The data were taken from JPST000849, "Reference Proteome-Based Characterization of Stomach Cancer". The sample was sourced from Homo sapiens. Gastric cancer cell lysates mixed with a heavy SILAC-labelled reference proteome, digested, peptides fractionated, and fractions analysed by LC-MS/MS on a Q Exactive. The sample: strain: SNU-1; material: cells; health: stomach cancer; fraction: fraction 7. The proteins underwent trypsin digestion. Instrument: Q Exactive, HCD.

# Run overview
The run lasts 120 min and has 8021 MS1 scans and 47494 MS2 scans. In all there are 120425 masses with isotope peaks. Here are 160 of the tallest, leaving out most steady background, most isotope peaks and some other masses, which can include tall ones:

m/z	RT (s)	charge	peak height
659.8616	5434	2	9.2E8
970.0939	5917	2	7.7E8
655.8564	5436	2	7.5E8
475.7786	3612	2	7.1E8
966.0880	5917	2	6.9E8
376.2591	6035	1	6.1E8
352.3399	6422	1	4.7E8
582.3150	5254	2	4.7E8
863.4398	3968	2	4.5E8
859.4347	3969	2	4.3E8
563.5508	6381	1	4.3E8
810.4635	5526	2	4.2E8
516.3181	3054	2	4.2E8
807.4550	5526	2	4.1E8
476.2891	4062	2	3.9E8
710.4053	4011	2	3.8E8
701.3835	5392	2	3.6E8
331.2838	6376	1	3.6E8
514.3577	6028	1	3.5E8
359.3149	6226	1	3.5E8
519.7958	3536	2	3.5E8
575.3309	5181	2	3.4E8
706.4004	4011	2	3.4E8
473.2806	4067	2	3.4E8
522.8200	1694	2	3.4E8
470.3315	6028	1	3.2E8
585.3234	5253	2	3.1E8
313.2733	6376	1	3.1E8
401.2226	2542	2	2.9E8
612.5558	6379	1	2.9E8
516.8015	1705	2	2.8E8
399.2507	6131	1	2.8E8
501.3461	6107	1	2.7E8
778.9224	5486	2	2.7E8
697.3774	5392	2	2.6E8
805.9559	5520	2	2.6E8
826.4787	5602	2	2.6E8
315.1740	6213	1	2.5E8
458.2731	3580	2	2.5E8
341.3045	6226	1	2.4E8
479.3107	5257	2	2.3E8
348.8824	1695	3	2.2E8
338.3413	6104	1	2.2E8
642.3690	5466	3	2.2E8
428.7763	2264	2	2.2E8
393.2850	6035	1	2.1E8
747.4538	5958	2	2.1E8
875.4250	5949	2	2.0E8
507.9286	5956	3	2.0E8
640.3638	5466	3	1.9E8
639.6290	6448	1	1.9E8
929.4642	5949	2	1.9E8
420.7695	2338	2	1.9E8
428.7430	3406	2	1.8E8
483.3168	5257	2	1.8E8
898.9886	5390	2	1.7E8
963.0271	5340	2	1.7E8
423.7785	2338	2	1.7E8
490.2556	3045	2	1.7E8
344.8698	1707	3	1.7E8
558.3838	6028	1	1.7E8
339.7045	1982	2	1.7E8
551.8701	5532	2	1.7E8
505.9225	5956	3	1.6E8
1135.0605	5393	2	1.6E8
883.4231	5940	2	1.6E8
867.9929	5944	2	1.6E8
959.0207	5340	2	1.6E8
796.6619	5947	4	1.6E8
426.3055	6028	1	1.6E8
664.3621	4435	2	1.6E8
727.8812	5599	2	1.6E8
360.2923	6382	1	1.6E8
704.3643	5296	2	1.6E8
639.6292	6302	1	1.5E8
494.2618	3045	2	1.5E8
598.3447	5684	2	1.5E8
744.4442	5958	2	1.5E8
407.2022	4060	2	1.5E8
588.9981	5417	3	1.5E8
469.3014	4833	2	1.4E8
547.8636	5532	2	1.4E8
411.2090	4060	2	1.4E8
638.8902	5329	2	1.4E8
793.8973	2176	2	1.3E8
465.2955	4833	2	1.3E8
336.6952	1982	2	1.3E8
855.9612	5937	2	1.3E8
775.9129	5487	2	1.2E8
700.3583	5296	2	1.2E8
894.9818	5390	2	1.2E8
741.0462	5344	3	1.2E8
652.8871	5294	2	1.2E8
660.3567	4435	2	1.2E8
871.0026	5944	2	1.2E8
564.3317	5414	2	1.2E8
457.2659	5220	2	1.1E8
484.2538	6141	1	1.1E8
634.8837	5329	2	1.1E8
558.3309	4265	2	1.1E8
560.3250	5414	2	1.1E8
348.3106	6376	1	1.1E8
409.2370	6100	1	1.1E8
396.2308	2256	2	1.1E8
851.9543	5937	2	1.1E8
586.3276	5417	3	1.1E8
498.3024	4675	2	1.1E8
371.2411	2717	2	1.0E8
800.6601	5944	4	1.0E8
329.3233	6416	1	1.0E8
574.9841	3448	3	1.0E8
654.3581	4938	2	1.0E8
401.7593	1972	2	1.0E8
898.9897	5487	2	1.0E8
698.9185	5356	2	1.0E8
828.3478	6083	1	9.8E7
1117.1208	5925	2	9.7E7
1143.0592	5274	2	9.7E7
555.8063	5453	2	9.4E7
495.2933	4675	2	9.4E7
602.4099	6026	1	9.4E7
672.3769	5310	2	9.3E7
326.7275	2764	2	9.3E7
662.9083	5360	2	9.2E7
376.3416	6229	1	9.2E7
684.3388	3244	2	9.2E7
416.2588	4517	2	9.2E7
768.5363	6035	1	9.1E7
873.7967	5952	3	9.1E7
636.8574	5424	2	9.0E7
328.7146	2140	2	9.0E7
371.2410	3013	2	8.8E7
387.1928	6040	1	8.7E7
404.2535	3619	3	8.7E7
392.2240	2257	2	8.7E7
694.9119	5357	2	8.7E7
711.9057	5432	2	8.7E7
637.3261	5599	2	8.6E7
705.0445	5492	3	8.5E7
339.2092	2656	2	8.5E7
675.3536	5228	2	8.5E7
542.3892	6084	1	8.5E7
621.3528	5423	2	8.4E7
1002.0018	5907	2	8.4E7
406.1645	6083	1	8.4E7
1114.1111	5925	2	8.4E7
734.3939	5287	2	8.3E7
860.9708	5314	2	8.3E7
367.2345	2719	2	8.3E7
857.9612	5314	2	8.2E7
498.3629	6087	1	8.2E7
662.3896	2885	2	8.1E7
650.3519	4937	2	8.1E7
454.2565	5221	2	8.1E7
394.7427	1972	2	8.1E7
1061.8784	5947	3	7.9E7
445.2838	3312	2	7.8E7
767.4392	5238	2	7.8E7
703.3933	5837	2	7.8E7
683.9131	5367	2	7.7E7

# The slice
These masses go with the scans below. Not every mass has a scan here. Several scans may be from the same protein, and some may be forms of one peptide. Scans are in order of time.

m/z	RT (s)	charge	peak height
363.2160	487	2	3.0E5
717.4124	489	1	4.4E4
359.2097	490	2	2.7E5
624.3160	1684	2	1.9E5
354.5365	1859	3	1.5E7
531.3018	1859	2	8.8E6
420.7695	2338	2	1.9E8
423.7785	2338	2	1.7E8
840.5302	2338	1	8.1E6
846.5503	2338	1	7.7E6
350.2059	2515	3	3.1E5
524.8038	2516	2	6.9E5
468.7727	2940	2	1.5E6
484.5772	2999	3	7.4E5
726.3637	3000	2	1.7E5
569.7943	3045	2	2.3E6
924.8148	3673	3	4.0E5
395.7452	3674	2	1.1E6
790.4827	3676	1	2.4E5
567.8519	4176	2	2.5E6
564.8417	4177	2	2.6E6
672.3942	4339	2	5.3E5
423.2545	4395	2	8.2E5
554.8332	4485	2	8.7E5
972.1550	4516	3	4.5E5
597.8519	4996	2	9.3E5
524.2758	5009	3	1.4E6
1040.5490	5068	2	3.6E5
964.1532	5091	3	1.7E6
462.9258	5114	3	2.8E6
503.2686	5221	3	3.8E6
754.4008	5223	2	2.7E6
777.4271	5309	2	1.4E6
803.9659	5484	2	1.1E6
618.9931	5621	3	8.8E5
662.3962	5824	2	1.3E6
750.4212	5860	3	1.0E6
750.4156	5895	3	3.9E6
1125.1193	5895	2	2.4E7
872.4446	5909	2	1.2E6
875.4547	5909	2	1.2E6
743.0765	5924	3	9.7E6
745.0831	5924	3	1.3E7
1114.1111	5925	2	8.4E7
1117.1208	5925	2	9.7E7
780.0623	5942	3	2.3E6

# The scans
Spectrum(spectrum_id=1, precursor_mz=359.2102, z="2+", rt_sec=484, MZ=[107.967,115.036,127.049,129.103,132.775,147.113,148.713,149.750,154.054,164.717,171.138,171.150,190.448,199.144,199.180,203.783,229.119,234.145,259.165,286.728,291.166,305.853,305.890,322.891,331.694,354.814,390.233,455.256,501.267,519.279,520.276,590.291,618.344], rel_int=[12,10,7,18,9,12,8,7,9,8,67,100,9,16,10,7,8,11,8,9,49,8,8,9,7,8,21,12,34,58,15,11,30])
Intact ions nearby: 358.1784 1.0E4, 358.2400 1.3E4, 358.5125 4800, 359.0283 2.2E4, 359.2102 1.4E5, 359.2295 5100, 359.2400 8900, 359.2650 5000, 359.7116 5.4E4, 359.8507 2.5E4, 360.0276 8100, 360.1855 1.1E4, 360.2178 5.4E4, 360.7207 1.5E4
Peaks accounted for: 147.113 y1; 234.145 y2; 291.166 y3; 390.233 y4; 519.279 y5; 618.344 y6; 199.144 b2; 129.103 y1-H2O; 501.267 y5-H2O; 171.150 a2; 229.119 int(VE)
Proposed peptides:
  VVEVGSK, 99%
From: Pyruvate kinase PKM (PKM, P14618)

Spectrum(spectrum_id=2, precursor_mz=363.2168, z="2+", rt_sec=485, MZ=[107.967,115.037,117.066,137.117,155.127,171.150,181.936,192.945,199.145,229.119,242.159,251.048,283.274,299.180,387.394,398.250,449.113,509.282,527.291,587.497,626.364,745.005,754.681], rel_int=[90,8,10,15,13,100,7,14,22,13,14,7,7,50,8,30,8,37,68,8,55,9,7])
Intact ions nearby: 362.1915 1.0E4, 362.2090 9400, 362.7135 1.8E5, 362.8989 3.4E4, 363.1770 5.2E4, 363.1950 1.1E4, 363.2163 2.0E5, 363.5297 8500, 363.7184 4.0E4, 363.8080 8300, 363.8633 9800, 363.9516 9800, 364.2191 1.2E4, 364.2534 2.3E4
Compared with scan 1, the neutral mass is about 8.01 Da heavier. Recurring here: that scan's b2. Moved by the same mass: scan 1's y1 to 155.127, y2 to 242.159, y3 to 299.180, y4 to 398.250, y5 to 527.291.
Peaks accounted for: 155.127 y1; 242.159 y2; 299.180 y3; 398.250 y4; 527.291 y5; 626.364 y6; 199.145 b2; 137.117 y1-H2O; 509.282 y5-H2O; 171.150 a2; 229.119 int(VE)
Proposed peptides:
  VVEVGSK(+8.01), 99%
From: Pyruvate kinase PKM (PKM, P14618)

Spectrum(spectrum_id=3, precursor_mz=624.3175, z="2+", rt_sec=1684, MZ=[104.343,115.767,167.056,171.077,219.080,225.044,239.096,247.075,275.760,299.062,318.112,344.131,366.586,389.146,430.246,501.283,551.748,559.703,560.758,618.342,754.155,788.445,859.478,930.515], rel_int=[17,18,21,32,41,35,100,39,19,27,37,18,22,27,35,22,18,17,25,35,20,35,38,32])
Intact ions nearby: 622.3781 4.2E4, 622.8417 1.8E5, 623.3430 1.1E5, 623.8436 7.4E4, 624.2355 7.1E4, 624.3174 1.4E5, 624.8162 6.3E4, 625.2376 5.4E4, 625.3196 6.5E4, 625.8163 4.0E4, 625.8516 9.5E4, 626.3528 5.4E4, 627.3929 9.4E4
Peaks accounted for: 618.342 y5; 788.445 y7; 859.478 y8; 430.246 y8^2; 930.515 y9; 501.283 y10^2; 247.075 b2; 318.112 b3; 389.146 b4; 219.080 a2
Proposed peptides:
  DMAAAGLHSNVR(+6.02), 90%
From: Anaphase-promoting complex subunit 7 (ANAPC7, Q9UJX3)

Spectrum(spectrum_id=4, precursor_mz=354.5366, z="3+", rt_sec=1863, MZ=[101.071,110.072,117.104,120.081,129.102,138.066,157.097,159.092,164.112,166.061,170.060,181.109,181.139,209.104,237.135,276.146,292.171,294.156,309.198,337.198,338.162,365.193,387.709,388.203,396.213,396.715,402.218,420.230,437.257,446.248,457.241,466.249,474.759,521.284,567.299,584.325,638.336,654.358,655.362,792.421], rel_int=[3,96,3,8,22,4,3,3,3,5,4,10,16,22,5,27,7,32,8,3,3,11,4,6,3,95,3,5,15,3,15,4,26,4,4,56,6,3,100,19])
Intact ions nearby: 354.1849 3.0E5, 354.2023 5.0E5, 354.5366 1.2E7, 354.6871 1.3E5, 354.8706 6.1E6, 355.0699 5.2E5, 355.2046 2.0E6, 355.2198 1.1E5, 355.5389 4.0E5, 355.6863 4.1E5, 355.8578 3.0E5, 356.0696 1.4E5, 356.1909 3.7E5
Peaks accounted for: 181.139 y1; 309.198 y2; 437.257 y3; 584.325 y4; 655.362 y5; 792.421 y6; 396.715 y6^2; 446.248 y7^2; 474.759 y8^2; 164.112 y1-NH3; 292.171 y2-NH3; 420.230 y3-NH3; 567.299 y4-NH3; 638.336 y5-NH3; 388.203 y6-NH3^2; 466.249 y8-NH3^2; 129.102 int(GV-CO); 157.097 int(GV); 181.109 int(HA-CO); 209.104 int(HA); 237.135 int(VH); 294.156 int(GVH); 365.193 int(GVHA); 101.071 imm(Q); 110.072 imm(H); 120.081 imm(F)
Proposed peptides:
  IGVHAFQQR(+6.02), 99%
From: Ubiquitin-like protein ISG15 (ISG15, P05161)

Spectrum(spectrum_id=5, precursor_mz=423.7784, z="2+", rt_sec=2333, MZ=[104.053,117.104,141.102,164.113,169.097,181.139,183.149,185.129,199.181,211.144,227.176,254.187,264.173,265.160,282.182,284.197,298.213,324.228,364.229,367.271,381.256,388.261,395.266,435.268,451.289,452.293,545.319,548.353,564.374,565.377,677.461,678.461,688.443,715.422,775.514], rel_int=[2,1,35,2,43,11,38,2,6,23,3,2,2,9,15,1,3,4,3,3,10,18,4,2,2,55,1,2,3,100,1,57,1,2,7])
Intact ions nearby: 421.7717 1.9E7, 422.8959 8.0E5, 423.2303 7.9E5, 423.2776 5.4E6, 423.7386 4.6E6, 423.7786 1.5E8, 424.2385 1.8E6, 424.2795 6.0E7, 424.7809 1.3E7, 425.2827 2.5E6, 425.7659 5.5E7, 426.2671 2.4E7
Peaks accounted for: 181.139 y1; 381.256 y3; 452.293 y4; 678.461 y6; 775.514 y7; 388.261 y7^2; 169.097 b2; 282.182 b3; 395.266 b4; 565.377 b6; 164.113 y1-NH3; 265.160 y2-NH3; 364.229 y3-NH3; 435.268 y4-NH3; 548.353 y5-NH3; 264.173 b3-H2O; 141.102 a2; 254.187 a3; 367.271 a4; 183.149 int(PI-CO); 185.129 int(IA); 199.181 int(II-CO); 211.144 int(PI); 227.176 int(II); 284.197 int(IAV); 298.213 int(IIA); 324.228 int(PII)
Proposed peptides:
  APIIAVTR(+6.02), 99%
From: Pyruvate kinase PKM (PKM, P14618)

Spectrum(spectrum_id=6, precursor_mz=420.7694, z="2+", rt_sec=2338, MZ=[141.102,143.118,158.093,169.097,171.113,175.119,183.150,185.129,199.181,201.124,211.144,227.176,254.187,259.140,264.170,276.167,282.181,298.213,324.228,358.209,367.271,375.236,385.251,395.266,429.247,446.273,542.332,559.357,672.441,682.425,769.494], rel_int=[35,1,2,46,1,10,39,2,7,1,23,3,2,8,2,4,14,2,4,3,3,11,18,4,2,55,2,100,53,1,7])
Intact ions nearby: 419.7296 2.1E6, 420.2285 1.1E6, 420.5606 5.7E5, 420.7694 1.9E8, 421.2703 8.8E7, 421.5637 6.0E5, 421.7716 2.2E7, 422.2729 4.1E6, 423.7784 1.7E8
Compared with scan 5, this peptide measures about 6.02 Da lighter. The peaks in common include scan 5's b2, b3 and b4. Moved by the same mass: that scan's y1 to 175.119, y3 to 375.236, y4 to 446.273, y6 to 672.441, y7 to 769.494.
Peaks accounted for: 175.119 y1; 276.167 y2; 375.236 y3; 446.273 y4; 559.357 y5; 672.441 y6; 769.494 y7; 385.251 y7^2; 169.097 b2; 282.181 b3; 395.266 b4; 158.093 y1-NH3; 259.140 y2-NH3; 358.209 y3-NH3; 429.247 y4-NH3; 542.332 y5-NH3; 264.170 b3-H2O; 141.102 a2; 254.187 a3; 367.271 a4; 143.118 int(AV-CO); 171.113 int(AV); 183.150 int(PI-CO); 185.129 int(IA); 199.181 int(II-CO); 201.124 int(VT); 211.144 int(PI); 227.176 int(II); 298.213 int(IIA); 324.228 int(PII)
Proposed peptides:
  APIIAVTR, 99%
From: Pyruvate kinase PKM (PKM, P14618)

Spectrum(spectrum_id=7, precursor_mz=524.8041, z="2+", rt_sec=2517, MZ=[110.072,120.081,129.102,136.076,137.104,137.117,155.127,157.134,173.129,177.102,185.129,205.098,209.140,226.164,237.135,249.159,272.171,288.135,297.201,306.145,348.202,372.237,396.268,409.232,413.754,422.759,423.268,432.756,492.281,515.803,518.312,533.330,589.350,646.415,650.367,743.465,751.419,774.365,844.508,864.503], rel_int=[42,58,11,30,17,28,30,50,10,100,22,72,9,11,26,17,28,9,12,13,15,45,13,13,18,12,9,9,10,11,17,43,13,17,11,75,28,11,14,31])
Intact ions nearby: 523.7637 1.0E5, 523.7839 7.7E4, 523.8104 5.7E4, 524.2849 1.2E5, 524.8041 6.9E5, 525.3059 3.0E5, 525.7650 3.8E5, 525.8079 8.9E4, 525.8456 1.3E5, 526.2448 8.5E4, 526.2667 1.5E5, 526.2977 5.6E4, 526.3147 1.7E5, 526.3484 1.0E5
Peaks accounted for: 155.127 y1; 226.164 y2; 297.201 y3; 396.268 y4; 533.330 y5; 646.415 y6; 743.465 y7; 372.237 y7^2; 844.508 y8; 422.759 y8^2; 205.098 b2; 306.145 b3; 137.117 y1-H2O; 209.140 y2-NH3; 413.754 y8-H2O^2; 288.135 b3-H2O; 177.102 a2; 515.803 precursor-H2O^2; 237.135 int(HV); 348.202 int(PLH); 518.312 int(PLHVA); 589.350 int(PLHVAA); 110.072 imm(H); 120.081 imm(F)
Proposed peptides:
  GFTPLHVAAK(+8.01), 99%
From: Ankyrin-3 (ANK3, Q12955) (or a close relative)

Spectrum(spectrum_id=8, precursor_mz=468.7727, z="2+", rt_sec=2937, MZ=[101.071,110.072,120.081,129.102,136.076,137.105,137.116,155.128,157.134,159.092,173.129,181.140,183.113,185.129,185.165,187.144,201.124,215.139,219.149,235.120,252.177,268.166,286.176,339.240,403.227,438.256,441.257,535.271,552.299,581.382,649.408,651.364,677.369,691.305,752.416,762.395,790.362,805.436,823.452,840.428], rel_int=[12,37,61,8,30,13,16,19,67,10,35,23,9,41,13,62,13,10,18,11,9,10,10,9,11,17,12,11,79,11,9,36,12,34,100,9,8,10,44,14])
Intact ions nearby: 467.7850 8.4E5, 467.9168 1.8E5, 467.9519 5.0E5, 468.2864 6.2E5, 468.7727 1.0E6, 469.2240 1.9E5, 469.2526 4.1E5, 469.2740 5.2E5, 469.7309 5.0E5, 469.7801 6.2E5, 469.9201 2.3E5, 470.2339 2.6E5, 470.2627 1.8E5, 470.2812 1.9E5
Peaks accounted for: 181.140 y1; 252.177 y2; 438.256 y3; 552.299 y4; 651.364 y5; 752.416 y6; 823.452 y7; 185.129 b2; 286.176 b3; 535.271 y4-NH3; 805.436 y7-H2O; 403.227 y7-H2O^2; 268.166 b3-H2O; 157.134 a2; 173.129 int(TV-CO); 183.113 int(TV-H2O); 201.124 int(TV); 159.092 imm(W)
Proposed peptides:
  LATVNWAR(+6.02), 99%
From: Zinc finger protein-like 1 (ZFPL1, O95159)

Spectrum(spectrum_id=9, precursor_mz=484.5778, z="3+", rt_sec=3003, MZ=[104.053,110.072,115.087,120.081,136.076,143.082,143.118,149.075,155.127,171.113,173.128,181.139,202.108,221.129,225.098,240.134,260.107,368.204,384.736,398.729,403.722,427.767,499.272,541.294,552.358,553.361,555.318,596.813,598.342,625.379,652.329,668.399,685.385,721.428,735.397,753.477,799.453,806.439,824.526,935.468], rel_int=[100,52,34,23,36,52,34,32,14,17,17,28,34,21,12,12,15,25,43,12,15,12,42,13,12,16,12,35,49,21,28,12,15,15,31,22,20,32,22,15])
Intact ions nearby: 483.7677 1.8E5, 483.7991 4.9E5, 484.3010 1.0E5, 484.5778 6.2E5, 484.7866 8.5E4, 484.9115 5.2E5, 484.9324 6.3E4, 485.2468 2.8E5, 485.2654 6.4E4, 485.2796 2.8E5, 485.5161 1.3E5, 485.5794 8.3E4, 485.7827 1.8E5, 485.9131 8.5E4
Peaks accounted for: 181.139 y1; 499.272 y4; 598.342 y5; 735.397 y6; 368.204 y6^2; 806.439 y7; 403.722 y7^2; 596.813 y11^2; 260.107 b2; 652.329 y12-NH3^2; 104.053 imm(M); 110.072 imm(H); 120.081 imm(F)
Proposed peptides:
  MQGSLEAHVNGFR(+6.02), 99%
From: FACT complex subunit SPT16 (SUPT16H, Q9Y5B9)

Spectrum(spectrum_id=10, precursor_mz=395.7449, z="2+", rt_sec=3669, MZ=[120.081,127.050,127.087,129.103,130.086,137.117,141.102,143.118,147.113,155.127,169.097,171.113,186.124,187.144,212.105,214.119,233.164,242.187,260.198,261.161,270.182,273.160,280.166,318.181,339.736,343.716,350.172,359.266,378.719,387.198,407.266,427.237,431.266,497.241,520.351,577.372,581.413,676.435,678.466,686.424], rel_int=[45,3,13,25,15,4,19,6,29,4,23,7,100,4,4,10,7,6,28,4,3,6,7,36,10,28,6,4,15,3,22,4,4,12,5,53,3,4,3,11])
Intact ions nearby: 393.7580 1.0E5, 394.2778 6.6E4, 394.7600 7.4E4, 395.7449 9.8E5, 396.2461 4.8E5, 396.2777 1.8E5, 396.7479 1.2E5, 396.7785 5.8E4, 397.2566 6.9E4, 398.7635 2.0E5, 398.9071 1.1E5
Peaks accounted for: 147.113 y1; 260.198 y2; 407.266 y3; 520.351 y4; 577.372 y5; 676.435 y6; 214.119 b2; 129.103 y1-H2O; 130.086 y1-NH3; 242.187 y2-H2O; 186.124 a2; 143.118 int(GI-CO); 171.113 int(GI); 233.164 int(IF-CO); 261.161 int(IF); 270.182 int(VGI); 318.181 int(GIF); 431.266 int(GIFL); 120.081 imm(F)
Proposed peptides:
  NVGIFLK, 99%
From: FACT complex subunit SPT16 (SUPT16H, Q9Y5B9)

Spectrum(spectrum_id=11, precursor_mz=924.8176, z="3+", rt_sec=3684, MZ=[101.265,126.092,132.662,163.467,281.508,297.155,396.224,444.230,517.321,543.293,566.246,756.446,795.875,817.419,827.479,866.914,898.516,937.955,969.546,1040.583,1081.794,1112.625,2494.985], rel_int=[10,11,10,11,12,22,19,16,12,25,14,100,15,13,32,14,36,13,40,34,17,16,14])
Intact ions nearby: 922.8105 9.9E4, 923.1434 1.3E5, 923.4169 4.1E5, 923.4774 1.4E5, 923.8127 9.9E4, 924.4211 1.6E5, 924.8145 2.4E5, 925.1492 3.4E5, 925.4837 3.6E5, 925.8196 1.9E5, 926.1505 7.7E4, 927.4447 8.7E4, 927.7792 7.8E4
Peaks accounted for: 517.321 y5; 756.446 y8; 827.479 y9; 898.516 y10; 969.546 y11; 1040.583 y12; 444.230 b4; 543.293 b5; 795.875 b17^2; 866.914 b19^2; 937.955 b21^2; 297.155 int(PAQ); 396.224 int(PAQV)
Proposed peptides:
  FPAQVPSAHQPSASGGAAAAAAAPAAPAAPR(+6.02), 90%
From: E3 ubiquitin-protein ligase ZNRF2 (ZNRF2, Q8NHG8)

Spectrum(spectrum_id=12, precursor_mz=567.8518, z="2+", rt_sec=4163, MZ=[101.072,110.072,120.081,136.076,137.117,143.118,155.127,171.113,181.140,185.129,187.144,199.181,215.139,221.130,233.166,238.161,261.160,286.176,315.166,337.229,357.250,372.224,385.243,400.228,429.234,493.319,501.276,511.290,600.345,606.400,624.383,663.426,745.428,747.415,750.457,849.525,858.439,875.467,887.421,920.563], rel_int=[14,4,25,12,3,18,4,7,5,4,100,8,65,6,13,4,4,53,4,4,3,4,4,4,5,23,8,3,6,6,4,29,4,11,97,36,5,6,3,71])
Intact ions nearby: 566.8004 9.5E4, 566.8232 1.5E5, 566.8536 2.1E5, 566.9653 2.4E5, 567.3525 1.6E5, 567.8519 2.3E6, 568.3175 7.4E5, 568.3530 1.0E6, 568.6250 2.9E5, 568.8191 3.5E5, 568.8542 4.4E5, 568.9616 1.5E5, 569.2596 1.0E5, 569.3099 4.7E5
Peaks accounted for: 181.140 y1; 238.161 y2; 337.229 y3; 493.319 y5; 606.400 y6; 663.426 y7; 750.457 y8; 849.525 y9; 920.563 y10; 215.139 b2; 286.176 b3; 385.243 b4; 511.290 b6-H2O; 187.144 a2; 357.250 a4; 143.118 int(AV-CO); 171.113 int(AV); 185.129 int(LA); 315.166 int(AVSG)
Proposed peptides:
  TLAVSGLGVVGR(+6.02), 99%
From: DNA topoisomerase 2-alpha (TOP2A, P11388)

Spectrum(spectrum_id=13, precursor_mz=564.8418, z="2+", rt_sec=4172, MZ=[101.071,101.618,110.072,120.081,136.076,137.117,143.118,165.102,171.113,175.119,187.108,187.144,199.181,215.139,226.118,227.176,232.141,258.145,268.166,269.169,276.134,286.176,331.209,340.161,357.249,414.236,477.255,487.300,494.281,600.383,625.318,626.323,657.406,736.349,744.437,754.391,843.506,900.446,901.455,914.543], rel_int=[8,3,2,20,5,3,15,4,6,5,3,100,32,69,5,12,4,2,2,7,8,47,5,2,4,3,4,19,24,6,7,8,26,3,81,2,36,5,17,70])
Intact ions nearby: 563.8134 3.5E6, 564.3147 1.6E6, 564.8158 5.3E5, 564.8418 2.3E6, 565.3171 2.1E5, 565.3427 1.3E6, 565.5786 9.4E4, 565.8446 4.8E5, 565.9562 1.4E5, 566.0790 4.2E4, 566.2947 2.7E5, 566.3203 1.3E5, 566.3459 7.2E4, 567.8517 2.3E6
Against scan 12, the neutral mass is about 6.02 Da lighter. Recurring here: that scan's b2 and b3. Moved by the same mass: that scan's y1 to 175.119, y2 to 232.141, y3 to 331.209, y5 to 487.300, y6 to 600.383.
Peaks accounted for: 175.119 y1; 232.141 y2; 331.209 y3; 487.300 y5; 600.383 y6; 657.406 y7; 744.437 y8; 843.506 y9; 914.543 y10; 215.139 b2; 286.176 b3; 268.166 b3-H2O; 187.144 a2; 143.118 int(AV-CO); 171.113 int(AV); 187.108 int(VS); 258.145 int(AVS)
Proposed peptides:
  TLAVSGLGVVGR, 99%
From: DNA topoisomerase 2-alpha (TOP2A, P11388)

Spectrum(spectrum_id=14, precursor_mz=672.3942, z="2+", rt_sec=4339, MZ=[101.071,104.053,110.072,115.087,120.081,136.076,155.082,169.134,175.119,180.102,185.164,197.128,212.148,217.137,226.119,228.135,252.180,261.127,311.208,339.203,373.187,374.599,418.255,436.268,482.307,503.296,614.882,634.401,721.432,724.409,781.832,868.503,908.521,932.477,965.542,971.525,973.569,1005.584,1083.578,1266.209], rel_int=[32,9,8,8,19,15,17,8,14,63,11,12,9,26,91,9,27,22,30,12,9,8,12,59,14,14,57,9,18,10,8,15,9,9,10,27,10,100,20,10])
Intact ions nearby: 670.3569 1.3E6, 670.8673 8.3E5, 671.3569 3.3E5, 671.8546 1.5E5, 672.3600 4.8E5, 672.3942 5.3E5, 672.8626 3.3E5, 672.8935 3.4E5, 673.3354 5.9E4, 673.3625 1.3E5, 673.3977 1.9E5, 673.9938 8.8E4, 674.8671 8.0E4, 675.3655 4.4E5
Peaks accounted for: 175.119 y1; 482.307 y4; 724.409 y6; 1005.584 y9; 503.296 y9^2; 155.082 b2; 226.119 b3; 339.203 b4; 311.208 a4; 101.071 imm(Q)
Proposed peptides:
  PGALPALQNPPIR, 99%
From: Transforming growth factor beta receptor type 3 (TGFBR3, Q03167)

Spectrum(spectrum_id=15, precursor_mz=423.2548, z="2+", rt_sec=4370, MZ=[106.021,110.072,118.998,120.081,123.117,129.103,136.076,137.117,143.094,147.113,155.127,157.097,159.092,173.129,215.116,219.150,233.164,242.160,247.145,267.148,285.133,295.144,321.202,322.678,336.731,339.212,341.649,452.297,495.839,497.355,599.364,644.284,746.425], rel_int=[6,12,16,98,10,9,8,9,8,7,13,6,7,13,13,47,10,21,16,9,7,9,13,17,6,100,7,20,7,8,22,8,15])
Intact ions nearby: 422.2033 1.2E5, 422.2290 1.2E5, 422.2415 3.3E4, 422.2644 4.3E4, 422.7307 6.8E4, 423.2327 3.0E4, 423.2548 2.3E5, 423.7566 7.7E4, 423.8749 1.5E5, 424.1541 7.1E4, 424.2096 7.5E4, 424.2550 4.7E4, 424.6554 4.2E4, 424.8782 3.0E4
Peaks accounted for: 155.127 y1; 242.160 y2; 339.212 y3; 452.297 y4; 599.364 y5; 247.145 b2; 137.117 y1-H2O; 321.202 y3-H2O; 219.150 a2; 267.148 int(FF-CO); 295.144 int(FF); 120.081 imm(F)
Proposed peptides:
  VFFLPSK(+8.01), 99%
From: Plexin-B2 (PLXNB2, O15031)

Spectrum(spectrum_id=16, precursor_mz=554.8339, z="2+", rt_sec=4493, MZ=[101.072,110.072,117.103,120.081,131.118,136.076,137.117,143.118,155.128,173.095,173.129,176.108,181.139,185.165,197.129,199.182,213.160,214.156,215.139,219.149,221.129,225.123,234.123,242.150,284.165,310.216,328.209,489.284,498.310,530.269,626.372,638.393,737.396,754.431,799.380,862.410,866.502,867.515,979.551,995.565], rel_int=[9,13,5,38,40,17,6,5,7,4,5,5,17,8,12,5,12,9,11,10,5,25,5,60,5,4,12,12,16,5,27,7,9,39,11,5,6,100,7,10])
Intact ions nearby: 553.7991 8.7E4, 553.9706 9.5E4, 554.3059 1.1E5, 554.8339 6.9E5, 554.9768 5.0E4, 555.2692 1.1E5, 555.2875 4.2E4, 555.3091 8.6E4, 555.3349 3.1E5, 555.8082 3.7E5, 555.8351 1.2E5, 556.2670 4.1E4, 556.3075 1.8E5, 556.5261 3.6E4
Peaks accounted for: 181.139 y1; 328.209 y2; 498.310 y4; 626.372 y5; 754.431 y6; 867.515 y7; 995.565 y8; 242.150 b2; 225.123 b2-NH3; 214.156 a2; 101.072 imm(Q); 120.081 imm(F)
Proposed peptides:
  LQLQQGLFR(+6.02), 99%
From: Gigaxonin (GAN, Q9H2C0)

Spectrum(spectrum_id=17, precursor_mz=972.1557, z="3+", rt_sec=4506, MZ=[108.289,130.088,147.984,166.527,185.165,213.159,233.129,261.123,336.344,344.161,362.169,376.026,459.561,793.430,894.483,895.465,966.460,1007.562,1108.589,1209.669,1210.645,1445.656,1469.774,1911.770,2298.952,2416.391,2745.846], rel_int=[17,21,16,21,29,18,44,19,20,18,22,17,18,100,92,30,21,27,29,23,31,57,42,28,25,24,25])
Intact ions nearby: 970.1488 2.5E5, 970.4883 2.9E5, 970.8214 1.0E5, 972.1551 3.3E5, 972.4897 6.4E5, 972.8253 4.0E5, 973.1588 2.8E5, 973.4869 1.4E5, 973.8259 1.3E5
Peaks accounted for: 793.430 y7; 894.483 y8; 1007.562 y9; 1108.589 y10; 1209.669 y11; 1469.774 y13; 213.159 b2; 1445.656 b13; 185.165 a2; 966.460 precursor-NH3^3; 233.129 int(PY-CO); 261.123 int(PY); 344.161 int(PYT-H2O); 362.169 int(PYT)
Proposed peptides:
  IVQTYHVNM(+15.99)AGTNPYTTITPQEINGK(+8.01), 90%
From: Alpha-actinin-1 (ACTN1, P12814)

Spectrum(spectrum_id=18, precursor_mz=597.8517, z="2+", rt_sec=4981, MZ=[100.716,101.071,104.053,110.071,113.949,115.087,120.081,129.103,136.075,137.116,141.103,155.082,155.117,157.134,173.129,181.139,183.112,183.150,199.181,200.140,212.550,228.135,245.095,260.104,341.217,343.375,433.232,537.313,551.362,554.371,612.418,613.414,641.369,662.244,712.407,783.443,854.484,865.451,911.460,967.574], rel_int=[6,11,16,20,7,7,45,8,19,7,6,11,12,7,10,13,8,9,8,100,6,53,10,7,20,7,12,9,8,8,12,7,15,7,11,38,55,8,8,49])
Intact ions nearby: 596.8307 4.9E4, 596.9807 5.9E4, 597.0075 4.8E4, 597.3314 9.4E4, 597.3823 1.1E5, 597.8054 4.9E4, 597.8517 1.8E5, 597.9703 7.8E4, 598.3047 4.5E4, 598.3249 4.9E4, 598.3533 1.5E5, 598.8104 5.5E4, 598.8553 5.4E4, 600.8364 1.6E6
Peaks accounted for: 181.139 y1; 712.407 y6; 783.443 y7; 854.484 y8; 967.574 y9; 228.135 b2; 341.217 b3; 641.369 b7; 537.313 b6-NH3; 200.140 a2; 136.075 imm(Y)
Proposed peptides:
  NILAAASPYIR(+6.02), 99%
From: Gigaxonin (GAN, Q9H2C0)

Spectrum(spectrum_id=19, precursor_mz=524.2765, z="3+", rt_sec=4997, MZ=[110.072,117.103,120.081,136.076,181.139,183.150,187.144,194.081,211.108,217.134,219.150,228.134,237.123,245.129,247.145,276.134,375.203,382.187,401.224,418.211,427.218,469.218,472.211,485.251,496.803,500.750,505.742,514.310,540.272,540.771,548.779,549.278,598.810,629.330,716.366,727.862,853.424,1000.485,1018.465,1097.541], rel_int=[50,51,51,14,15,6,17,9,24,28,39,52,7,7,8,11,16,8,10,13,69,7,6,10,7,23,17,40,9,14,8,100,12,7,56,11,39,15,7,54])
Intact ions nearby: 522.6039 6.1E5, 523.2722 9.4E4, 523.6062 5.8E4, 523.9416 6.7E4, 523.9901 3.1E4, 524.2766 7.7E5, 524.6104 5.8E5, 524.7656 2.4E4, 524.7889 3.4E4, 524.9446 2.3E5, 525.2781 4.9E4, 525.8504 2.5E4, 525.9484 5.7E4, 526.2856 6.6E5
Peaks accounted for: 181.139 y1; 401.224 y3; 514.310 y4; 629.330 y5; 716.366 y6; 853.424 y7; 427.218 y7^2; 1000.485 y8; 500.750 y8^2; 1097.541 y9; 549.278 y9^2; 598.810 y10^2; 228.134 b2; 375.203 b3; 418.211 y7-H2O^2; 540.272 y9-H2O^2; 540.771 y9-NH3^2; 727.862 y12-NH3^2; 211.108 b2-NH3; 217.134 int(PF-CO); 219.150 int(FV-CO); 245.129 int(PF); 247.145 int(FV); 276.134 int(QF); 382.187 int(PFH); 469.218 int(PFHS); 110.072 imm(H); 120.081 imm(F); 136.076 imm(Y)
Proposed peptides:
  VQFVPFHSDLGYR(+6.02), 99%
From: Lysophosphatidylserine lipase ABHD12 (ABHD12, Q8N2K0)

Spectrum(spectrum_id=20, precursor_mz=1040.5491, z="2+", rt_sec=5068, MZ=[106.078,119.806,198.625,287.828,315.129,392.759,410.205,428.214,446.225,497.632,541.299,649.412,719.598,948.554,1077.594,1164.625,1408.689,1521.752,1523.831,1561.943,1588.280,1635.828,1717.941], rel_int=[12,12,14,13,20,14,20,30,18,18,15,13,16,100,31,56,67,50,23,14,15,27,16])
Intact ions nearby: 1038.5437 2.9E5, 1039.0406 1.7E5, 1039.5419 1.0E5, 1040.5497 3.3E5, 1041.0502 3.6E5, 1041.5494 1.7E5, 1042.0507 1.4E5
Peaks accounted for: 649.412 y5; 948.554 y8; 1077.594 y9; 1164.625 y10; 1408.689 y12; 446.225 b5; 315.129 b4-H2O; 428.214 b5-H2O; 541.299 b6-H2O
Proposed peptides:
  ASSSILIDESEPTTNIQIR(+6.02), 90%
From: NSFL1 cofactor p47 (NSFL1C, Q9UNZ2)

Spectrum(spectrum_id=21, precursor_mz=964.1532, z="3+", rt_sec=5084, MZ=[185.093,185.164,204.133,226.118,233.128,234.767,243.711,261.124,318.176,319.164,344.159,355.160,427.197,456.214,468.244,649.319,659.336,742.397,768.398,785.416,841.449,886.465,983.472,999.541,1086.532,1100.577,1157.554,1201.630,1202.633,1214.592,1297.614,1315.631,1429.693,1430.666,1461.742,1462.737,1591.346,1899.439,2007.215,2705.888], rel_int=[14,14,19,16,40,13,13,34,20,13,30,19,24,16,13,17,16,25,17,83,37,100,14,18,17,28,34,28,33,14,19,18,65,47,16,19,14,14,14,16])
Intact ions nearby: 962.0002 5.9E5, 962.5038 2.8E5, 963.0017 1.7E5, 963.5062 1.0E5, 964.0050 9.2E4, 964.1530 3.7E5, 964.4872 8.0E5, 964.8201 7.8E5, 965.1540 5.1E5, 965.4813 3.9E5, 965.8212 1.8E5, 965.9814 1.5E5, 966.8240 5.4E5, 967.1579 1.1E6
Peaks accounted for: 204.133 y2; 318.176 y3; 785.416 y7; 886.465 y8; 999.541 y9; 1100.577 y10; 1201.630 y11; 1461.742 y13; 742.397 b6; 841.449 b7; 1086.532 b9; 1214.592 b11; 1315.631 b12; 1429.693 b13; 768.398 y7-NH3; 1297.614 b12-H2O; 649.319 b12-H2O^2; 1157.554 b21-NH3^2; 185.164 a2; 226.118 int(PQ); 233.128 int(PY-CO); 261.124 int(PY); 355.160 int(PQE); 468.244 int(PQEI); 1202.633 y11 isotope; 1462.737 y13 isotope
Proposed peptides:
  IVQTYHVNMAGTNPYTTITPQEINGK, 99%
From: Alpha-actinin-1 (ACTN1, P12814)

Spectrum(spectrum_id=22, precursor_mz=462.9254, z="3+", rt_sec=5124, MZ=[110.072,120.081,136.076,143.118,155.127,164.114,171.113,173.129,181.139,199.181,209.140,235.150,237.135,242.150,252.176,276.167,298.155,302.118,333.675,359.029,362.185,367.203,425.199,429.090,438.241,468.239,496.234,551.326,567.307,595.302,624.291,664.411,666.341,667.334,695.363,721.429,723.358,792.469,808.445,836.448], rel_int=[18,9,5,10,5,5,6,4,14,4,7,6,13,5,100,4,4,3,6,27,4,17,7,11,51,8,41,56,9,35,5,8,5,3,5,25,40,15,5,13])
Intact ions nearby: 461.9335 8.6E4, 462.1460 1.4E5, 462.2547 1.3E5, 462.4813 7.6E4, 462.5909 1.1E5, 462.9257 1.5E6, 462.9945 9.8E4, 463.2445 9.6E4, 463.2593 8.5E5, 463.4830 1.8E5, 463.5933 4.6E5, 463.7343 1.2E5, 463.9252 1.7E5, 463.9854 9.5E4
Peaks accounted for: 181.139 y1; 252.176 y2; 367.203 y3; 438.241 y4; 551.326 y5; 276.167 y5^2; 664.411 y6; 721.429 y7; 792.469 y8; 237.135 b2; 425.199 b4; 496.234 b5; 595.302 b6; 298.155 b6^2; 666.341 b7; 333.675 b7^2; 723.358 b8; 362.185 b8^2; 836.448 b9; 164.114 y1-NH3; 235.150 y2-NH3; 567.307 y12-NH3^2; 209.140 a2; 468.239 a5; 695.363 a8; 143.118 int(AV-CO); 171.113 int(AV); 242.150 int(AVA); 110.072 imm(H)
Proposed peptides:
  HVGMAVAGLLADAR(+6.02), 99%
From: Proteasome subunit alpha type-3 (PSMA3, P25788)

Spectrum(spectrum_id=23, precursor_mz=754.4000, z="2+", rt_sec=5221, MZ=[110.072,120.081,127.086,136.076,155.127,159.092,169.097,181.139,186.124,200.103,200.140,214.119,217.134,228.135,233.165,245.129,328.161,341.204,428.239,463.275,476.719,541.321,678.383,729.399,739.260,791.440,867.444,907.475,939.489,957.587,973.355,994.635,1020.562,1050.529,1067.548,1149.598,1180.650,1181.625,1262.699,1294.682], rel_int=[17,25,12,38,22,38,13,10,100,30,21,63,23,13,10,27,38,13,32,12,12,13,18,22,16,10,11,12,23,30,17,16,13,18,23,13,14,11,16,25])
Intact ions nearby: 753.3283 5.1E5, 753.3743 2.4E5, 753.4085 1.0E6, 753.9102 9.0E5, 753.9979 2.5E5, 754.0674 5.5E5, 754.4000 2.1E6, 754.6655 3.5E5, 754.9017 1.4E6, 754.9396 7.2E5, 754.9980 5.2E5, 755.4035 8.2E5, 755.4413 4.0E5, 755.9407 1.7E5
Peaks accounted for: 155.127 y1; 341.204 y2; 428.239 y3; 541.321 y4; 678.383 y5; 939.489 y7; 1067.548 y8; 1180.650 y9; 1294.682 y10; 214.119 b2; 328.161 b3; 1050.529 y8-NH3; 186.124 a2; 200.140 int(NI-CO); 228.135 int(NI); 110.072 imm(H); 120.081 imm(F); 159.092 imm(W)
Proposed peptides:
  NVNIQNFHISWK(+8.01), 99%
From: Alpha-actinin-1 (ACTN1, P12814)

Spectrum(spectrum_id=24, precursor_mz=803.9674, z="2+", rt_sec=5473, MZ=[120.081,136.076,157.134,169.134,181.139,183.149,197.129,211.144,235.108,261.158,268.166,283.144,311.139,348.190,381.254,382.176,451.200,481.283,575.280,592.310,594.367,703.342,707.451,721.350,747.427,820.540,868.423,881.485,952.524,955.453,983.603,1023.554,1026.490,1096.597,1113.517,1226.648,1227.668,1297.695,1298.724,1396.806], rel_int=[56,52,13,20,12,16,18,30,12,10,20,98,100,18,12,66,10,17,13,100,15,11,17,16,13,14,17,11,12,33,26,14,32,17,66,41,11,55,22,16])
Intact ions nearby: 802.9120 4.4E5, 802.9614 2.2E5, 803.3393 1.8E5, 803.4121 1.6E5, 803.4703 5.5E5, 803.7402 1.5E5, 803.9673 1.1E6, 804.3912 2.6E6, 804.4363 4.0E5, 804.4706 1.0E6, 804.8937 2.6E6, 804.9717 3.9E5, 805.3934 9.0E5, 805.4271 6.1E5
Peaks accounted for: 181.139 y1; 481.283 y5; 594.367 y6; 707.451 y7; 820.540 y8; 983.603 y9; 1396.806 y13; 747.427 y14^2; 211.144 b2; 381.254 b4; 183.149 a2; 268.166 int(PVA); 136.076 imm(Y)
Proposed peptides:
  LPVANEYLLLSGGVR(+6.02), 99%
From: Nucleotidyltransferase MB21D2 (MB21D2, Q8IYB1)

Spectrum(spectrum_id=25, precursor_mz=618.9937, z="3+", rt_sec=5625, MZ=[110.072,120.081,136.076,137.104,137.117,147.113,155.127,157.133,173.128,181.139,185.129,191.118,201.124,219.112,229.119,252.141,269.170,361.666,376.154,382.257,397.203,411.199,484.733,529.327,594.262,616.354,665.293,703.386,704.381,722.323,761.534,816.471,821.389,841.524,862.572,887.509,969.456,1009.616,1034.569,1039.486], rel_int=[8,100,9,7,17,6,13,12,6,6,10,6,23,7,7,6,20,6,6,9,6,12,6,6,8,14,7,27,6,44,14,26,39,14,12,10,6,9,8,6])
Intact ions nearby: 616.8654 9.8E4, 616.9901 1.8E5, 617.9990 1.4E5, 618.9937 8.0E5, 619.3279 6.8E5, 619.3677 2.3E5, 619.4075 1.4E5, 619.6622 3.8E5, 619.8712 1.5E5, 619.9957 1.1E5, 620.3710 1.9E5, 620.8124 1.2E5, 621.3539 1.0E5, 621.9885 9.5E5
Peaks accounted for: 155.127 y1; 269.170 y2; 382.257 y3; 529.327 y4; 616.354 y5; 703.386 y6; 816.471 y7; 887.509 y8; 1034.569 y9; 594.262 b5; 665.293 b6; 722.323 b7; 361.666 b7^2; 821.389 b8; 411.199 b8^2; 484.733 b9^2; 1039.486 b10; 137.117 y1-H2O; 252.141 y2-NH3; 157.133 int(AL-CO); 173.128 int(LS-CO); 185.129 int(AL); 191.118 int(FA-CO); 201.124 int(LS); 219.112 int(FA); 110.072 imm(H); 120.081 imm(F)
Proposed peptides:
  NHQDVAGVFALSSFLNK(+8.01), 99%
From: Lysophospholipase-like protein 1 (LYPLAL1, Q5VWZ2)

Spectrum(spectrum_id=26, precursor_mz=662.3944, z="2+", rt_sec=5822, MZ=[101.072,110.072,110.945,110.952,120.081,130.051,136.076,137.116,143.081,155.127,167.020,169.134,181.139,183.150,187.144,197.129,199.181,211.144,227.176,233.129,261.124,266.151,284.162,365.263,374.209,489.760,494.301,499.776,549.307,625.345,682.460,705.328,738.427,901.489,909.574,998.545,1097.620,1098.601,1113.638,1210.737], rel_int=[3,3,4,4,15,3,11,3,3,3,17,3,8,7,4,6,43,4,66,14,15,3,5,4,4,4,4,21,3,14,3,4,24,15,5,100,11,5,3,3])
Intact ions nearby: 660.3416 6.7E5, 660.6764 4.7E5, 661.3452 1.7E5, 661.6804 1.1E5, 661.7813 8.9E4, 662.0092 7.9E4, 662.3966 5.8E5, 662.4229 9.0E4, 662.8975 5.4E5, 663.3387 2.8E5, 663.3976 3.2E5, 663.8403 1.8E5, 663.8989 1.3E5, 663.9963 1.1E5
Peaks accounted for: 181.139 y1; 365.263 y3; 494.301 y4; 625.345 y5; 738.427 y6; 901.489 y7; 998.545 y8; 499.776 y8^2; 1097.620 y9; 549.307 y9^2; 227.176 b2; 199.181 a2; 169.134 int(VP-CO); 197.129 int(VP); 233.129 int(PY-CO); 261.124 int(PY); 374.209 int(PYL); 705.328 int(PYLMEA); 136.076 imm(Y)
Proposed peptides:
  LLVPYLMEAIR(+6.02), 99%
From: Hydroxyacyl-coenzyme A dehydrogenase, mitochondrial (HADH, Q16836)

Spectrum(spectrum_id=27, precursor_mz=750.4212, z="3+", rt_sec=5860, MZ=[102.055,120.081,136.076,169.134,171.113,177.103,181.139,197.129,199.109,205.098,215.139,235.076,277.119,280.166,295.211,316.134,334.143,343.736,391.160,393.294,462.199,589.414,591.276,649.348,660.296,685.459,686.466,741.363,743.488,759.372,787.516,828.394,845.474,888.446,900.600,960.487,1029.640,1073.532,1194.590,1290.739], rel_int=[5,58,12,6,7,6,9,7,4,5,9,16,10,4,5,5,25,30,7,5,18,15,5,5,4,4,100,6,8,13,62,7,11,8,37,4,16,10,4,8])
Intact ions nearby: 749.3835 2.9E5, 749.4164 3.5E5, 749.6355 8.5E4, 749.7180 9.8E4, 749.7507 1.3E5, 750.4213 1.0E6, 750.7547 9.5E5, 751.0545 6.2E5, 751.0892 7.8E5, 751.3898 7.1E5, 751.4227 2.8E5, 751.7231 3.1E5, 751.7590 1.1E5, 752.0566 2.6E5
Peaks accounted for: 181.139 y1; 393.294 y3; 589.414 y5; 295.211 y5^2; 686.466 y6; 343.736 y6^2; 787.516 y7; 900.600 y8; 1029.640 y9; 1290.739 y12; 235.076 b2; 334.143 b3; 462.199 b4; 660.296 b6; 759.372 b7; 1073.532 b11; 316.134 b3-H2O; 741.363 b7-H2O; 828.394 b8-H2O; 169.134 int(PV-CO); 171.113 int(LG); 177.103 int(GF-CO); 197.129 int(PV); 199.109 int(PT); 205.098 int(GF); 215.139 int(IT); 277.119 int(FE); 391.160 int(GGFE); 102.055 imm(E); 120.081 imm(F)
Proposed peptides:
  M(+15.99)SVQPTVSLGGFEITPPVVLR(+6.02), 90%
From: Nucleophosmin (NPM1, P06748)

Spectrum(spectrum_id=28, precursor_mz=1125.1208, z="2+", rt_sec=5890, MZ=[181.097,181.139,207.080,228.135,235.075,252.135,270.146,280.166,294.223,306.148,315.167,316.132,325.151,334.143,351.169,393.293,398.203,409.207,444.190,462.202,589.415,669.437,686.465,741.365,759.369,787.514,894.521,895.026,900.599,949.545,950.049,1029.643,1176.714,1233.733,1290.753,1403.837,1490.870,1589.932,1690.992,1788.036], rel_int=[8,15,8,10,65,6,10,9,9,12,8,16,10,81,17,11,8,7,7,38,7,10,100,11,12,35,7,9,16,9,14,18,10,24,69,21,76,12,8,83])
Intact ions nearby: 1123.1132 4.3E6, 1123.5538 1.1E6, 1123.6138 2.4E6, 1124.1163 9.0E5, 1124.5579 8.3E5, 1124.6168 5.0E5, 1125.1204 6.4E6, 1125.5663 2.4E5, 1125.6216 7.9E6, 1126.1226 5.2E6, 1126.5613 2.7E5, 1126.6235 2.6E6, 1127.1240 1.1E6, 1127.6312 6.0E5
Same neutral mass as scan 27, at another charge and at about the same time. Shared peaks include that scan's y1, y3, y5, y6, y7, y8, y9 and y12.
Peaks accounted for: 181.139 y1; 294.223 y2; 393.293 y3; 589.415 y5; 686.465 y6; 787.514 y7; 900.599 y8; 1029.643 y9; 1176.714 y10; 1233.733 y11; 1290.753 y12; 1403.837 y13; 1490.870 y14; 1589.932 y15; 1690.992 y16; 1788.036 y17; 894.521 y17^2; 235.075 b2; 334.143 b3; 462.202 b4; 759.369 b7; 669.437 y6-NH3; 949.545 y18-H2O^2; 270.146 b3-CH4SO; 316.132 b3-H2O; 398.203 b4-CH4SO; 444.190 b4-H2O; 741.365 b7-H2O; 207.080 a2; 306.148 a3; 228.135 int(VQ); 315.167 int(SVQ); 895.026 y17^2 isotope; 950.049 y18-H2O^2 isotope
Proposed peptides:
  M(+15.99)SVQPTVSLGGFEITPPVVLR(+6.02), 99%
From: Nucleophosmin (NPM1, P06748)

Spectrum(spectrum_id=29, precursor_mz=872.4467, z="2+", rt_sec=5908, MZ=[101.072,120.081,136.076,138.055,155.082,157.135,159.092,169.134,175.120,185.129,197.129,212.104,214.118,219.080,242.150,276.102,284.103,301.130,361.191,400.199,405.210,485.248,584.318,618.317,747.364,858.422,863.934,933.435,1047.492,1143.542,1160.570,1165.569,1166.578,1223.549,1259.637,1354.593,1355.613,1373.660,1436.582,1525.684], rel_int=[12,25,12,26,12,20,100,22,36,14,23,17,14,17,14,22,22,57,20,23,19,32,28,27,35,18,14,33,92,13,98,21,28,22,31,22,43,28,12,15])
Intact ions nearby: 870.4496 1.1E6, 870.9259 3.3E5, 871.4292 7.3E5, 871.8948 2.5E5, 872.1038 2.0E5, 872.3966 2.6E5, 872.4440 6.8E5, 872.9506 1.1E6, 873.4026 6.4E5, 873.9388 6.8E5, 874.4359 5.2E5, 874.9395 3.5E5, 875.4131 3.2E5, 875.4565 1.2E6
Peaks accounted for: 175.120 y1; 405.210 y3; 618.317 y5; 747.364 y6; 933.435 y7; 1047.492 y8; 1160.570 y9; 1259.637 y10; 1373.660 y11; 185.129 b2; 485.248 b4; 584.318 b5; 1143.542 y9-NH3; 157.135 a2; 863.934 precursor-NH3^2; 214.118 int(NV); 301.130 int(WN); 400.199 int(WNV); 159.092 imm(W)
Proposed peptides:
  AIWNVINWENVTER, 99%
From: Superoxide dismutase [Mn], mitochondrial (SOD2, P04179)

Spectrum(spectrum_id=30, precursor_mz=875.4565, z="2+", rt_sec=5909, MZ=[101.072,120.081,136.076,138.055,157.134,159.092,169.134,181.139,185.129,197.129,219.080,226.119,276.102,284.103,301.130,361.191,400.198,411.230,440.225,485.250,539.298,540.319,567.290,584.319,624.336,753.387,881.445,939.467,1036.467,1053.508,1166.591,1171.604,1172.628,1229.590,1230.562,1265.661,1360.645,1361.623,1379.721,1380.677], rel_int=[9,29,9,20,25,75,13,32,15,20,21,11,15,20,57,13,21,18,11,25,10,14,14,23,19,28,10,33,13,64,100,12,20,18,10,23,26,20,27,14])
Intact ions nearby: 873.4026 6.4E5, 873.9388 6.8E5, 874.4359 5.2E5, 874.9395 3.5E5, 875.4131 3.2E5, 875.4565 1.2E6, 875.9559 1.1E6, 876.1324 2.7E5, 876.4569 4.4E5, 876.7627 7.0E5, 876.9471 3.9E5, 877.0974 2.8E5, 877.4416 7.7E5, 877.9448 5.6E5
Relative to scan 29, this peptide measures about 6.02 Da heavier. Recurring here: that scan's b2, b4 and b5. Shifted by that mass: scan 29's y1 to 181.139, y3 to 411.230, y5 to 624.336, y6 to 753.387, y7 to 939.467.
Peaks accounted for: 181.139 y1; 411.230 y3; 624.336 y5; 753.387 y6; 939.467 y7; 1053.508 y8; 1166.591 y9; 1265.661 y10; 185.129 b2; 485.250 b4; 584.319 b5; 567.290 b5-NH3; 157.134 a2; 301.130 int(WN); 400.198 int(WNV); 159.092 imm(W)
Proposed peptides:
  AIWNVINWENVTER(+6.02), 99%
From: Superoxide dismutase [Mn], mitochondrial (SOD2, P04179)

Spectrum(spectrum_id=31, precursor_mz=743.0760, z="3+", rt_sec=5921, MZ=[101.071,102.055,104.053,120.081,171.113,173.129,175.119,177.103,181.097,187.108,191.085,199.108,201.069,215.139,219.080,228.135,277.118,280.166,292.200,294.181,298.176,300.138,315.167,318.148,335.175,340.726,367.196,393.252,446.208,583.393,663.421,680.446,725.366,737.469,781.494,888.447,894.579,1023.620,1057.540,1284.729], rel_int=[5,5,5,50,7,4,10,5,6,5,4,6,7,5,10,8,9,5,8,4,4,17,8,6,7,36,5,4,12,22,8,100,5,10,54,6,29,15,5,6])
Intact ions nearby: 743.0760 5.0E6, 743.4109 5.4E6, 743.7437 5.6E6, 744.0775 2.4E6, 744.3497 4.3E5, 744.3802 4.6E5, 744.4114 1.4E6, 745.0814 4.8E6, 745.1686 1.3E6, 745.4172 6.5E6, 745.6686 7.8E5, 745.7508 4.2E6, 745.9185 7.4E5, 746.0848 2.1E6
Peaks accounted for: 175.119 y1; 583.393 y5; 292.200 y5^2; 680.446 y6; 340.726 y6^2; 781.494 y7; 894.579 y8; 1023.620 y9; 1284.729 y12; 219.080 b2; 318.148 b3; 446.208 b4; 1057.540 b11; 663.421 y6-NH3; 201.069 b2-H2O; 300.138 b3-H2O; 725.366 b7-H2O; 191.085 a2; 171.113 int(LG); 181.097 int(PT-H2O); 187.108 int(SV); 199.108 int(PT); 215.139 int(IT); 228.135 int(VQ); 277.118 int(FE); 280.166 int(PTV-H2O); 294.181 int(PPV); 298.176 int(PTV); 315.167 int(SVQ); 393.252 int(PPVV); 101.071 imm(Q); 102.055 imm(E); 104.053 imm(M); 120.081 imm(F)
Proposed peptides:
  MSVQPTVSLGGFEITPPVVLR, 99%
From: Nucleophosmin (NPM1, P06748)

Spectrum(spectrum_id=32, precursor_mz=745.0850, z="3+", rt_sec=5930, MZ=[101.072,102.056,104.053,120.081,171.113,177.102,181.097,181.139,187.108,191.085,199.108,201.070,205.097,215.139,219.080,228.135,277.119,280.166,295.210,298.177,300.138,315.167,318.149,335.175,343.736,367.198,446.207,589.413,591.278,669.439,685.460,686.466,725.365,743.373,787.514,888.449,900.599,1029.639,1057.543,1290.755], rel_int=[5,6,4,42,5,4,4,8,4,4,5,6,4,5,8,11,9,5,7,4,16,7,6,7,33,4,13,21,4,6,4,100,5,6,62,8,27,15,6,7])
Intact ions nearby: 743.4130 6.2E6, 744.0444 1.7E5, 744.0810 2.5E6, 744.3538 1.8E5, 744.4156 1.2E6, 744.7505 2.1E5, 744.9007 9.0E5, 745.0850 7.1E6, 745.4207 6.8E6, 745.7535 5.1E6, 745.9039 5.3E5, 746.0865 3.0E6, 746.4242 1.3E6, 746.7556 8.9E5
Compared with scan 31, the neutral mass is about 6.03 Da heavier. The peaks in common include scan 31's b2, b3, b4 and b11. Shifted by that mass, divided by the ion's charge: that scan's y5 to 589.413, y5^2 to 295.210, y6 to 686.466, y6^2 to 343.736, y7 to 787.514.
Peaks accounted for: 181.139 y1; 589.413 y5; 295.210 y5^2; 686.466 y6; 343.736 y6^2; 787.514 y7; 900.599 y8; 1029.639 y9; 1290.755 y12; 219.080 b2; 318.149 b3; 446.207 b4; 743.373 b7; 1057.543 b11; 669.439 y6-NH3; 201.070 b2-H2O; 300.138 b3-H2O; 725.365 b7-H2O; 191.085 a2; 171.113 int(LG); 177.102 int(GF-CO); 181.097 int(PT-H2O); 187.108 int(SV); 199.108 int(PT); 205.097 int(GF); 215.139 int(IT); 228.135 int(VQ); 277.119 int(FE); 280.166 int(PTV-H2O); 298.177 int(PTV); 315.167 int(SVQ); 101.072 imm(Q); 102.056 imm(E); 104.053 imm(M); 120.081 imm(F)
Proposed peptides:
  MSVQPTVSLGGFEITPPVVLR(+6.02), 99%
From: Nucleophosmin (NPM1, P06748)

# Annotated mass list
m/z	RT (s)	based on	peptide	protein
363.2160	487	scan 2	VVEVGSK(+8.01)	PKM
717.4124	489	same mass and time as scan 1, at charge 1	VVEVGSK	PKM
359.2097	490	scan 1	VVEVGSK	PKM
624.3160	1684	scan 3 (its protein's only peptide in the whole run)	DMAAAGLHSNVR(+6.02)	ANAPC7 (rests on one peptide)
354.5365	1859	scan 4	IGVHAFQQR(+6.02)	ISG15
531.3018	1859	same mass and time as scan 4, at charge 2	IGVHAFQQR(+6.02)	ISG15
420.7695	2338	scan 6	APIIAVTR	PKM
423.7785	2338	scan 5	APIIAVTR(+6.02)	PKM
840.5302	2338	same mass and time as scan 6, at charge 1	APIIAVTR	PKM
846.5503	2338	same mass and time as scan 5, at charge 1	APIIAVTR(+6.02)	PKM
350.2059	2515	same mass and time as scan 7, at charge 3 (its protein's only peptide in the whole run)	GFTPLHVAAK(+8.01)	ANK3 (or a close relative) (rests on one peptide)
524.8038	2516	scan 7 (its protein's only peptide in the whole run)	GFTPLHVAAK(+8.01)	ANK3 (or a close relative) (rests on one peptide)
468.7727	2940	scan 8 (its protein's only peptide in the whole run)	LATVNWAR(+6.02)	ZFPL1 (rests on one peptide)
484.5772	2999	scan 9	MQGSLEAHVNGFR(+6.02)	SUPT16H
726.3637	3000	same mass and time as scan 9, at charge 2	MQGSLEAHVNGFR(+6.02)	SUPT16H
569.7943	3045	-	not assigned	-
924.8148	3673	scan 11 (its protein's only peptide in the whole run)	FPAQVPSAHQPSASGGAAAAAAAPAAPAAPR(+6.02)	ZNRF2 (rests on one peptide)
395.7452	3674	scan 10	NVGIFLK	SUPT16H
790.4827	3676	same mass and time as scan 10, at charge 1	NVGIFLK	SUPT16H
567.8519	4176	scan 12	TLAVSGLGVVGR(+6.02)	TOP2A
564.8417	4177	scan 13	TLAVSGLGVVGR	TOP2A
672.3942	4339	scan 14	PGALPALQNPPIR	TGFBR3
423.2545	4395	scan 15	VFFLPSK(+8.01)	PLXNB2
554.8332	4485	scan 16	LQLQQGLFR(+6.02)	GAN
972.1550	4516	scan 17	IVQTYHVNM(+15.99)AGTNPYTTITPQEINGK(+8.01)	ACTN1
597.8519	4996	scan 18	NILAAASPYIR(+6.02)	GAN
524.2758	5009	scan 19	VQFVPFHSDLGYR(+6.02)	ABHD12
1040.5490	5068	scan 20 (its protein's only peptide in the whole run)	ASSSILIDESEPTTNIQIR(+6.02)	NSFL1C (rests on one peptide)
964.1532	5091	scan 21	IVQTYHVNMAGTNPYTTITPQEINGK	ACTN1
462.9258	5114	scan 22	HVGMAVAGLLADAR(+6.02)	PSMA3
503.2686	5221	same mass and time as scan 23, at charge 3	NVNIQNFHISWK(+8.01)	ACTN1
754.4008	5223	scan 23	NVNIQNFHISWK(+8.01)	ACTN1
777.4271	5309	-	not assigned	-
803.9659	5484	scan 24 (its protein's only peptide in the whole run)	LPVANEYLLLSGGVR(+6.02)	MB21D2 (rests on one peptide)
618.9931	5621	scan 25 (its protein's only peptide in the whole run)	NHQDVAGVFALSSFLNK(+8.01)	LYPLAL1 (rests on one peptide)
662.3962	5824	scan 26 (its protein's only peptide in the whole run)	LLVPYLMEAIR(+6.02)	HADH (rests on one peptide)
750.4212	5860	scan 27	M(+15.99)SVQPTVSLGGFEITPPVVLR(+6.02)	NPM1
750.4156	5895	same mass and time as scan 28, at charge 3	M(+15.99)SVQPTVSLGGFEITPPVVLR(+6.02)	NPM1
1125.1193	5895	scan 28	M(+15.99)SVQPTVSLGGFEITPPVVLR(+6.02)	NPM1
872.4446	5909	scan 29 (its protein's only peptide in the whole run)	AIWNVINWENVTER	SOD2 (rests on one peptide)
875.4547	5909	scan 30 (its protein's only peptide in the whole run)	AIWNVINWENVTER(+6.02)	SOD2 (rests on one peptide)
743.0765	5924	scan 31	MSVQPTVSLGGFEITPPVVLR	NPM1
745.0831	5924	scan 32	MSVQPTVSLGGFEITPPVVLR(+6.02)	NPM1
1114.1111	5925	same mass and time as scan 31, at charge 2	MSVQPTVSLGGFEITPPVVLR	NPM1
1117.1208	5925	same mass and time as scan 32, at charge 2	MSVQPTVSLGGFEITPPVVLR(+6.02)	NPM1
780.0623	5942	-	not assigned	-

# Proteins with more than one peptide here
- Scans 1, 2, 5 and 6: 2 peptides of Pyruvate kinase PKM (PKM, P14618). These scans cover residues 167-173 and 448-455 of its 531 residues.
- Scans 9 and 10: 2 peptides of FACT complex subunit SPT16 (SUPT16H, Q9Y5B9). These scans cover residues 427-433 and 676-688 of its 1047 residues.
- Scans 16 and 18: 2 peptides of Gigaxonin (GAN, Q9H2C0). These scans cover residues 46-56 and 583-591 of its 597 residues.
- Scans 17, 21 and 23: 2 peptides of Alpha-actinin-1 (ACTN1, P12814). These scans cover residues 163-174 and 578-603 of its 892 residues.